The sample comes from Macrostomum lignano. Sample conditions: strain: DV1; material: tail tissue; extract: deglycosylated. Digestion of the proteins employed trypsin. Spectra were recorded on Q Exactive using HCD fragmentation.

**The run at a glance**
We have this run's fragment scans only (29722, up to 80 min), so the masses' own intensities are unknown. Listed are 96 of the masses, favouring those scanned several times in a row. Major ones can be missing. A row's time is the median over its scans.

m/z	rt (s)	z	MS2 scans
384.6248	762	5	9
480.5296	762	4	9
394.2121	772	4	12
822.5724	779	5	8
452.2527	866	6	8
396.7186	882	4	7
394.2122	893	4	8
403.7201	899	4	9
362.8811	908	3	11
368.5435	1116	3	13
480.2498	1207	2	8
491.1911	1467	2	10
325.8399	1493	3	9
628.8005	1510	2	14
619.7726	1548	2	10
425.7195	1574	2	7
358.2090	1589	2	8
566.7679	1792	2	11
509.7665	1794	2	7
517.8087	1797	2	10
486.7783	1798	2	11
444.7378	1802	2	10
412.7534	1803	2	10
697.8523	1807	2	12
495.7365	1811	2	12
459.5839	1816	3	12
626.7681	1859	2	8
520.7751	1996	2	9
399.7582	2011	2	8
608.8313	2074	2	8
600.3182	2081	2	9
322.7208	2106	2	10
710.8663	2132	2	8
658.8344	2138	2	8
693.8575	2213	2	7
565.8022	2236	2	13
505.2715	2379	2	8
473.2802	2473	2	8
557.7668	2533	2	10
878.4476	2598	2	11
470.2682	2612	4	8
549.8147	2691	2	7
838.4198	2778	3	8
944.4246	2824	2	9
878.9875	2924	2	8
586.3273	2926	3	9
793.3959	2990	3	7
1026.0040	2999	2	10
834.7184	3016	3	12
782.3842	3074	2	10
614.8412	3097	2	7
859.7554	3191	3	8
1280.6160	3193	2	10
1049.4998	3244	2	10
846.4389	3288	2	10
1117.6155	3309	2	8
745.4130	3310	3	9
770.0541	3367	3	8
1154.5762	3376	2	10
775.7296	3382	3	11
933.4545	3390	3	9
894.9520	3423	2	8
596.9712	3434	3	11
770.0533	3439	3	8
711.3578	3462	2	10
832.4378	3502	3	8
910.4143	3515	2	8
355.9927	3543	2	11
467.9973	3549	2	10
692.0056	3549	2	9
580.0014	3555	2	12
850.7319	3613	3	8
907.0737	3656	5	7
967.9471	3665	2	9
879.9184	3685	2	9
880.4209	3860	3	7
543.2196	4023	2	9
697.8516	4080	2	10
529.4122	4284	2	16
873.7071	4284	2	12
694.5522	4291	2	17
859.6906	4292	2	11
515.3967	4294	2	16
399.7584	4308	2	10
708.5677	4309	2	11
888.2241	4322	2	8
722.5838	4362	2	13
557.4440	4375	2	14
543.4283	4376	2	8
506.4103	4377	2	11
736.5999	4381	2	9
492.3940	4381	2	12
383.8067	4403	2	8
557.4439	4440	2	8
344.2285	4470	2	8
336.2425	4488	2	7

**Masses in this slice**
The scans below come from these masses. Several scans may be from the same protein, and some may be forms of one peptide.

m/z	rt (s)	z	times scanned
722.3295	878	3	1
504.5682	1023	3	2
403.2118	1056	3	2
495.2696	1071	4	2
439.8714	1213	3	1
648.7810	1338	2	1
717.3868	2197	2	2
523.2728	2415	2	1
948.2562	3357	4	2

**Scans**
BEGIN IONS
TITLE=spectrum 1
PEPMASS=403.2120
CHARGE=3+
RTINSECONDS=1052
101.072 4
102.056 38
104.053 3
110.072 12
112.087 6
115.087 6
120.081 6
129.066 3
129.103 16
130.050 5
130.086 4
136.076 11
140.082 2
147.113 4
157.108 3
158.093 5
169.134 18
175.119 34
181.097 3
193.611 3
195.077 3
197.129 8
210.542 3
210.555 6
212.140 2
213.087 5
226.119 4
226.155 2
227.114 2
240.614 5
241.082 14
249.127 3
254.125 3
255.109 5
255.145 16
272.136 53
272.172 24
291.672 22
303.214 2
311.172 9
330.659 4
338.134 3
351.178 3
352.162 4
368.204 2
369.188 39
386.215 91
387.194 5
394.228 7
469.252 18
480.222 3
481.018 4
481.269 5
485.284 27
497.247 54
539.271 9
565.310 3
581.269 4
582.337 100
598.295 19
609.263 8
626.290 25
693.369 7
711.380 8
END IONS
Marked peaks: immonium Q 101.07, immonium E 102.06, immonium R-NH3 112.09, y1-H2O 157.11, y1-NH3 158.09, internal-PV-CO 169.13, y1 175.12, y3++ 193.61, internal-PV 197.13, internal-DP 213.09, internal-PQ 226.12, b4-NH3++ 240.61, b4++ 249.13, b2-H2O 254.13, b2-NH3 255.11, y2-NH3 255.15, b2 272.14, y2 272.17, y5++ 291.67, internal-PVN 311.17, b3-H2O 351.18, b3-NH3 352.16, y3-H2O 368.20, b3 369.19, y3 386.22, a4 469.25, b4-NH3 480.22, y4 485.28, b4 497.25, y5-NH3 565.31, y5 582.34, a5 598.30, b5-NH3 609.26, b5 626.29, y6-H2O 693.37, y6 711.38
Best candidate: RDPQEPVNPR [0.99]

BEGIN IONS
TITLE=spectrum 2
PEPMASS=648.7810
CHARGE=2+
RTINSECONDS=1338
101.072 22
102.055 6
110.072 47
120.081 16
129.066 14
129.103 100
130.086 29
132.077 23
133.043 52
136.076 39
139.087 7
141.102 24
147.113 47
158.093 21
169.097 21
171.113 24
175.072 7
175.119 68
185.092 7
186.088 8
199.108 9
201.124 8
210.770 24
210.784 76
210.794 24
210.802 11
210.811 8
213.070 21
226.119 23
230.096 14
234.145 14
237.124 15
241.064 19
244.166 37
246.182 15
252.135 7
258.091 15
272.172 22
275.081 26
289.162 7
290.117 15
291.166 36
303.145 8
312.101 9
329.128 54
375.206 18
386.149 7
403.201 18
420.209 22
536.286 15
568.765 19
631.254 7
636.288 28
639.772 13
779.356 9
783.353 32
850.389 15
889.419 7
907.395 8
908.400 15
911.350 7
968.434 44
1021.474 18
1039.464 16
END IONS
Marked peaks: immonium Q 101.07, immonium E 102.06, immonium F 120.08, y1-H2O 129.10, y1-NH3 130.09, a1 133.04, y1 147.11, internal-PAG 226.12, a2 230.10, y2 234.15, b2 258.09, y3 291.17, b3 329.13, b4 386.15, y4 420.21, y11++ 568.77, y6 636.29, precursor-H2O++ 639.77, y7 783.35, y9 968.43, y10 1039.46
Best candidate: C(cam)PAGQFSEEGSK [0.99]

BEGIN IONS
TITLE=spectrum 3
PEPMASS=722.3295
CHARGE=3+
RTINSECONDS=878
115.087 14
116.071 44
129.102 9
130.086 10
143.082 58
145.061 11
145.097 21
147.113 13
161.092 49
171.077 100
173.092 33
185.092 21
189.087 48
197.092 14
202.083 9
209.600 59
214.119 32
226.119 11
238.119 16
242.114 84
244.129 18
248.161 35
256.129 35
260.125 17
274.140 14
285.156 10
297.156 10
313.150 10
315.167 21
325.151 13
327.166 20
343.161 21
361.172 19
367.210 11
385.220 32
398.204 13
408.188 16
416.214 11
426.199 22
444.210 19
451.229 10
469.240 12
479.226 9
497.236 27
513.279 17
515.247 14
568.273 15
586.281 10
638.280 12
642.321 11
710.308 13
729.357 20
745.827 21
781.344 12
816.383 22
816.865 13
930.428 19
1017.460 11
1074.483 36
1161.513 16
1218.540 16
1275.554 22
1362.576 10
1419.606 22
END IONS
Marked peaks: internal-AA-CO 115.09, y2-NH3++ 116.07, y1-H2O 129.10, y1-NH3 130.09, internal-AA 143.08, internal-GS 145.06, internal-TA-CO 145.10, y1 147.11, a2 161.09, b2-H2O 171.08, internal-TA 173.09, b2 189.09, internal-SN 202.08, internal-AAA 214.12, internal-TAA-H2O 226.12, b3-H2O 242.11, internal-TAA 244.13, y2 248.16, internal-TAT-H2O 256.13, b3 260.13, internal-TAT 274.14, internal-AAAA 285.16, y5-NH3++ 313.15, internal-TAAA 315.17, b4-H2O 343.16, b4 361.17, y3-H2O 367.21, y3 385.22, b5-H2O 444.21, y4 513.28, b6-H2O 515.25, b7-H2O 586.28, y13++ 638.28, y5 642.32, y15++ 710.31, y6 729.36, y16++ 745.83, y17++ 781.34, y7 816.38, y18++ 816.87, y8 930.43, y9 1017.46, y10 1074.48, y11 1161.51, y12 1218.54, y13 1275.55, y15 1419.61
Best candidate: STATTAAAAGSGGSGSNSSEQHTK [0.99]

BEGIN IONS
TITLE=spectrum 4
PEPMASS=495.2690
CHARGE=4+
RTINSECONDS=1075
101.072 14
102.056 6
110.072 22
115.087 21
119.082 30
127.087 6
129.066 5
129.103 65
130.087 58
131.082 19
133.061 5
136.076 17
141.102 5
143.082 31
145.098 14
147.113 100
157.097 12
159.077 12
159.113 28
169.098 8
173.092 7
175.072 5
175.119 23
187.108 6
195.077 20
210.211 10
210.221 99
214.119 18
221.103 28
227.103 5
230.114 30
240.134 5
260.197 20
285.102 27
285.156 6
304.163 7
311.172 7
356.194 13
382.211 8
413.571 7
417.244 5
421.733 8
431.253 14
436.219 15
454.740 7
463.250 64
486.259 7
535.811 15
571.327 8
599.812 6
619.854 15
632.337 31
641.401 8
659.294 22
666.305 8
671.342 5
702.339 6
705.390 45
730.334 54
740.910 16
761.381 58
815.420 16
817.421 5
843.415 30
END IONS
Marked peaks: immonium Q 101.07, a2 115.09, b2 143.08, y1 175.12, b3 214.12, b4 285.16, b5 356.19, y11+++ 413.57, y9++ 535.81, y10++ 571.33, y11++ 619.85, y14++ 705.39, y15++ 740.91
Best candidate: AAAAAAAAGGGPASTQRPTKPR [0.90]

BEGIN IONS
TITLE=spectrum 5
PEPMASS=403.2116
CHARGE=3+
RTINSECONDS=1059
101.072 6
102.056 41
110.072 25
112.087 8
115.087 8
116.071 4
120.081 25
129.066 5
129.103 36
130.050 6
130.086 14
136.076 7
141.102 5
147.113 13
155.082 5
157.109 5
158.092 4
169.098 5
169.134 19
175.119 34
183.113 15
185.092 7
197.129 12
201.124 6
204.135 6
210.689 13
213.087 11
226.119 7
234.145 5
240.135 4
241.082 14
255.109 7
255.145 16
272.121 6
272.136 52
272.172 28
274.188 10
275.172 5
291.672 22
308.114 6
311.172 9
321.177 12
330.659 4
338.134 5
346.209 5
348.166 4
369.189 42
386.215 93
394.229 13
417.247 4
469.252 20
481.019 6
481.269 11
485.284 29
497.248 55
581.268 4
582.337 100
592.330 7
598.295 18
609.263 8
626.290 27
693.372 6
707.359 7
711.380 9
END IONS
The same precursor as scan 1 and at about the same time. The peaks in common include scan 1's b5, y1, y2, y3, y4, y5, y5++ and y6.
Marked peaks: immonium Q 101.07, immonium E 102.06, immonium R-NH3 112.09, y1-H2O 157.11, y1-NH3 158.09, internal-PV-CO 169.13, y1 175.12, internal-DP-CO 185.09, internal-PV 197.13, internal-DP 213.09, internal-PQ 226.12, b2-NH3 255.11, y2-NH3 255.15, b2 272.14, y2 272.17, y5++ 291.67, internal-PVN 311.17, b3 369.19, y3 386.22, a4 469.25, y4 485.28, b4 497.25, y5 582.34, a5 598.30, b5-NH3 609.26, b5 626.29, y6-H2O 693.37, y6 711.38
Best candidate: RDPQEPVNPR [0.99]

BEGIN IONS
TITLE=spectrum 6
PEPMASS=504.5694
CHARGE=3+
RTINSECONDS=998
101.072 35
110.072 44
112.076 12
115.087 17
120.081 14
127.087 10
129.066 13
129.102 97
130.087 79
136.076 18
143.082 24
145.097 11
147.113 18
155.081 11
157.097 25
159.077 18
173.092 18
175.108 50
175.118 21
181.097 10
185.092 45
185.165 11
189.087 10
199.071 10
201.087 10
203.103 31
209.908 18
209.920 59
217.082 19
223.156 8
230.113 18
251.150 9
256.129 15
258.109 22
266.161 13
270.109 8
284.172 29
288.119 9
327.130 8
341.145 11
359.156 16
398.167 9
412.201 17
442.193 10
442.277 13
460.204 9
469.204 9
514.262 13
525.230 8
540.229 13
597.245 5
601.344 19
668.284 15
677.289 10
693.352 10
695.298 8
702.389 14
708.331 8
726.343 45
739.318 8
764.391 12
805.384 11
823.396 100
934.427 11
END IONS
Marked peaks: immonium Q 101.07, immonium H 110.07, internal-AA-CO 115.09, y1-H2O 129.10, y1-NH3 130.09, internal-AA 143.08, internal-TA-CO 145.10, y1 147.11, internal-TA-H2O 155.08, internal-TA 173.09, a2 175.11, b2-H2O 185.09, internal-DT-CO 189.09, internal-DT-H2O 199.07, b2 203.10, internal-DT 217.08, internal-TQ 230.11, b3-H2O 256.13, internal-AAD 258.11, y2-H2O 266.16, internal-ADT-H2O 270.11, y2 284.17, internal-ADT 288.12, internal-TAAD 359.16, y7++ 412.20, b5-H2O 442.19, b5 460.20, y4 514.26, internal-PPDTE 540.23, internal-PPDTEH 677.29, y6-H2O 708.33, y6 726.34, y7-H2O 805.38, y7 823.40, y8-NH3 934.43
Best candidate: TTAADTQPPDTEHK [0.99]

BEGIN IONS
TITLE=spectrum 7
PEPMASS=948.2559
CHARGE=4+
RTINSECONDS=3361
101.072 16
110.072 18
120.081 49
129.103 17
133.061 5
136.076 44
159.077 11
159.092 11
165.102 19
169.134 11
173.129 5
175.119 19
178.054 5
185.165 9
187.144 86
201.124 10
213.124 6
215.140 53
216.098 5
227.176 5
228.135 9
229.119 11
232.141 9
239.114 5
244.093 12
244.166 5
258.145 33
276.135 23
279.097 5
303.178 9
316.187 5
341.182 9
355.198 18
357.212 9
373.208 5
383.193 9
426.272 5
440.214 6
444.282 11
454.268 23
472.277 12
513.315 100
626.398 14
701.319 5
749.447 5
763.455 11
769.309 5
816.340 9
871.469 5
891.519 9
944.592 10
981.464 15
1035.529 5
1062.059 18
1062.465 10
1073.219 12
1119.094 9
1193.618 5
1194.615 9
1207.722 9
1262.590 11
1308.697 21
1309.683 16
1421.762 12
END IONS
Marked peaks: immonium Q 101.07, immonium H 110.07, immonium Y 136.08, internal-TG 159.08, internal-VT-CO 173.13, y1 175.12, a2 187.14, internal-VT 201.12, b2 215.14, internal-ID 229.12, y2 232.14, internal-TH 239.11, internal-ADG 244.09, internal-TGV 258.15, y3 303.18, b3 316.19, b4-H2O 355.20, internal-TGVV 357.21, b4 373.21, internal-PVAD 383.19, internal-PVADG 440.21, a5 444.28, b5-H2O 454.27, b5 472.28, y5 513.32, y6 626.40, y7 763.46, y8 891.52, y20++ 1062.06, y12 1308.70, y13 1421.76
Best candidate: TLTGVVIDSGDGVTHVIPVADGYVIGSC(cam)IQHIPIAGR isolated at M+3 [0.90]

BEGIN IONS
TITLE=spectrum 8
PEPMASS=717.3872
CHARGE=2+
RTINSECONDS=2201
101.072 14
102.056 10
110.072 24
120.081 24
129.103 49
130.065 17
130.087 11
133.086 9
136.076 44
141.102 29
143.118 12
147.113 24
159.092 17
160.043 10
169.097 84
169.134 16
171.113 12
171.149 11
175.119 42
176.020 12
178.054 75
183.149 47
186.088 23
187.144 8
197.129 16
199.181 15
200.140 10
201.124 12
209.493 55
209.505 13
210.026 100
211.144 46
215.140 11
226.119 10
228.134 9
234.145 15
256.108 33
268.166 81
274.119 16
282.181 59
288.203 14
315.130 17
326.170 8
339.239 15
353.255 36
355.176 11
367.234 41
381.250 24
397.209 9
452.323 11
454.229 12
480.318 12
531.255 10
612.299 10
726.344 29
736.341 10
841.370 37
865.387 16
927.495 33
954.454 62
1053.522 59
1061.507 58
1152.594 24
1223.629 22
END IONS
Marked peaks: y1-H2O 129.10, y1-NH3 130.09, immonium Y 136.08, y1 147.11, a2 183.15, b2 211.14, y2 234.15, internal-PAV 268.17, b3 282.18, a4 353.26, internal-PAVV 367.23, b4 381.25, y3 397.21, a5 452.32, y4 454.23, b5 480.32, y6 612.30, y7 726.34, y8 841.37, y9 954.45, y10 1053.52, y11 1152.59, y12 1223.63
Best candidate: LPAVVIDNGTGYSK [0.99]

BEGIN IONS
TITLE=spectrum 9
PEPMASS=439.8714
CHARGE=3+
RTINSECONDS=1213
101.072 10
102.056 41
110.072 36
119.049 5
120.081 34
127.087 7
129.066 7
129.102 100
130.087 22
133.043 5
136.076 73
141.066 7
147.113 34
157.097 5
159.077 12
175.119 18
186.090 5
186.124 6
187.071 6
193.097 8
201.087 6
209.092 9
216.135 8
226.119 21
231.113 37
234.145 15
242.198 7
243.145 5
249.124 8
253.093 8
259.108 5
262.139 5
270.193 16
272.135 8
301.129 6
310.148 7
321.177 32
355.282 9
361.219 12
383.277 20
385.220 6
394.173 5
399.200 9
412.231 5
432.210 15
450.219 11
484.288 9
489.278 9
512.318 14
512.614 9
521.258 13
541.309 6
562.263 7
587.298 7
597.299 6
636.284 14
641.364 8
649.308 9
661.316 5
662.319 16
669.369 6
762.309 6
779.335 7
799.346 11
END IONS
Marked peaks: a1 102.06, immonium F 120.08, y1-H2O 129.10, y1-NH3 130.09, immonium Y 136.08, y1 147.11, y2-H2O 216.14, y2 234.15, a2 249.12, b2-H2O 259.11, y3 321.18, y4-H2O 432.21, y4 450.22, y5 521.26, y6 636.28, b6-H2O 779.34, y7 799.35
Best candidate: EFNKYDAESSK [0.99]

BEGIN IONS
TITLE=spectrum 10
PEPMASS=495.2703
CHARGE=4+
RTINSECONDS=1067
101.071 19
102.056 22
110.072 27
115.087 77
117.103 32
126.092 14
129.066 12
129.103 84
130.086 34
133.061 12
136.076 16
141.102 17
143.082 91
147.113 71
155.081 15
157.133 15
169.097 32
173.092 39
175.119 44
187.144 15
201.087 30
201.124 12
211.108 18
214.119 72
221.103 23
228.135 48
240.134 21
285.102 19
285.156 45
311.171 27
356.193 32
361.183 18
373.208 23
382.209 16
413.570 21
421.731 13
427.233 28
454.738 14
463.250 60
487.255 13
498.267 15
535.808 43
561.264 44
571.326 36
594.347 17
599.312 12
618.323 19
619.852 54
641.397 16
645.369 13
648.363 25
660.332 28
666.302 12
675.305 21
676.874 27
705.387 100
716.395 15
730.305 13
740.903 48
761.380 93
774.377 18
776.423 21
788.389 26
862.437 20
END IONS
The same precursor as scan 4 and at about the same time. The peaks in common include that scan's b5, y1, y9++, y10++, y11++, y11+++, y14++ and y15++.
Marked peaks: immonium Q 101.07, a2 115.09, b2 143.08, y1 175.12, b3 214.12, b4 285.16, b5 356.19, y11+++ 413.57, b6 427.23, b7 498.27, y9++ 535.81, y10++ 571.33, y11++ 619.85, y12++ 648.36, y13++ 676.87, y14++ 705.39, y15++ 740.90, y16++ 776.42
Best candidate: AAAAAAAAGGGPASTQRPTKPR [0.99]

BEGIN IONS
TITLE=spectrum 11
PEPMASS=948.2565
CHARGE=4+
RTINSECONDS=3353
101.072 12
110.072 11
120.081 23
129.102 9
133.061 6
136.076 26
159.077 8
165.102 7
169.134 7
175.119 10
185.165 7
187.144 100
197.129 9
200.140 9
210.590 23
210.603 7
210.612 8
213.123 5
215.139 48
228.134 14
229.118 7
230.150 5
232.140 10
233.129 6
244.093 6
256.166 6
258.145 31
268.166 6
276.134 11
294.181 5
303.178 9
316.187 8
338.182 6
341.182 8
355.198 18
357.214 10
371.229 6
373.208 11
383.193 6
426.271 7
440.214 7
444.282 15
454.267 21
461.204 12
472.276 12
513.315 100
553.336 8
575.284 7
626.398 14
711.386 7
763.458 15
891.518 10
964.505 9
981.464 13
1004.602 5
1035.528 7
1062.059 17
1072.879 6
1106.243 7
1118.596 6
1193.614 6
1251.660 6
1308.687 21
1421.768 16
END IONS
Marked peaks: immonium Q 101.07, immonium H 110.07, immonium Y 136.08, internal-TG 159.08, y1 175.12, a2 187.14, b2-H2O 197.13, b2 215.14, internal-ID 229.12, y2 232.14, internal-ADG 244.09, internal-GVV 256.17, internal-TGV 258.15, internal-PVA 268.17, y3 303.18, b3 316.19, internal-VTH 338.18, b4-H2O 355.20, internal-TGVV 357.21, internal-LTGV 371.23, b4 373.21, internal-PVAD 383.19, internal-PVADG 440.21, a5 444.28, b5-H2O 454.27, b5 472.28, y5 513.32, b6-H2O 553.34, y6 626.40, y13++ 711.39, y7 763.46, y8 891.52, y9 1004.60, y20++ 1062.06, y31+++ 1072.88, y21++ 1118.60, y11 1251.66, y12 1308.69, y13 1421.77
Best candidate: TLTGVVIDSGDGVTHVIPVADGYVIGSC(cam)IQHIPIAGR isolated at M+3 [0.99]

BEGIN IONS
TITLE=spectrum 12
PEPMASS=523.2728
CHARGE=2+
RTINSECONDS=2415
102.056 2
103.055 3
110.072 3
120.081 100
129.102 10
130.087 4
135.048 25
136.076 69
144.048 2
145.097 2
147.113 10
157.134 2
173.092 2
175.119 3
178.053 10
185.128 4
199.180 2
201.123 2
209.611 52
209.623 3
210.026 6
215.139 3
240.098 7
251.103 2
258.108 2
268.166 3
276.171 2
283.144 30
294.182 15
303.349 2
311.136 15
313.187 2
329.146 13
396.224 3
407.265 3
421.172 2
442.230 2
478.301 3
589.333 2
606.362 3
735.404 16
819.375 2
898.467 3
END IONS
Marked peaks: immonium E 102.06, immonium F 120.08, y1-H2O 129.10, y1-NH3 130.09, immonium Y 136.08, y1 147.11, internal-AI-CO 157.13, internal-AI 185.13, internal-EQ-H2O 240.10, internal-EQ 258.11, y2-H2O 276.17, a2 283.14, y2 294.18, b2 311.14, internal-QAI 313.19, internal-EQA 329.15, y3 407.27, internal-YEQ 421.17, internal-EQAI 442.23, y4 478.30, y5-NH3 589.33, y5 606.36, y6 735.40, y7 898.47
Best candidate: FYEQAIFK [0.99]

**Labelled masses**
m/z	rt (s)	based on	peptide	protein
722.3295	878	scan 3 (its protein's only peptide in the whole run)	STATTAAAAGSGGSGSNSSEQHTK	Uncharacterized protein (A0A267E809) (rests on one peptide)
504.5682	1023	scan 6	TTAADTQPPDTEHK	HMG box domain-containing protein (A0A267E5Z3)
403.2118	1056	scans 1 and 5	RDPQEPVNPR	HMG box domain-containing protein (A0A267E5Z3)
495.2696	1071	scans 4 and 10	AAAAAAAAGGGPASTQRPTKPR	HMG box domain-containing protein (A0A267E5Z3)
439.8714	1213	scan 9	EFNKYDAESSK	Actin-related protein 3 (A0A267DCZ1)
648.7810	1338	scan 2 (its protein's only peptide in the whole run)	C(cam)PAGQFSEEGSK	Ephrin_rec_like domain-containing protein (A0A1I8FS73) (rests on one peptide)
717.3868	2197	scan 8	LPAVVIDNGTGYSK	Actin-related protein 3 (A0A267DCZ1)
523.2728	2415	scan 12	FYEQAIFK	Actin-related protein 3 (A0A267DCZ1)
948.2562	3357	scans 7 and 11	TLTGVVIDSGDGVTHVIPVADGYVIGSC(cam)IQHIPIAGR isolated at M+3	Actin-related protein 3 (A0A267DCZ1)

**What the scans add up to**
- Scans 1, 4, 5, 6 and 10: 3 peptides of HMG box domain-containing protein (BOX15_Mlig000484g1, A0A267E5Z3). These scans cover residues 45-58, 376-397 and 411-420 of its 924 residues.
- Scans 7, 8, 9, 11 and 12: 4 peptides of Actin-related protein 3 (BOX15_Mlig000789g1, A0A267DCZ1). These scans cover residues 8-21, 96-103, 166-202 and 245-255 of its 420 residues.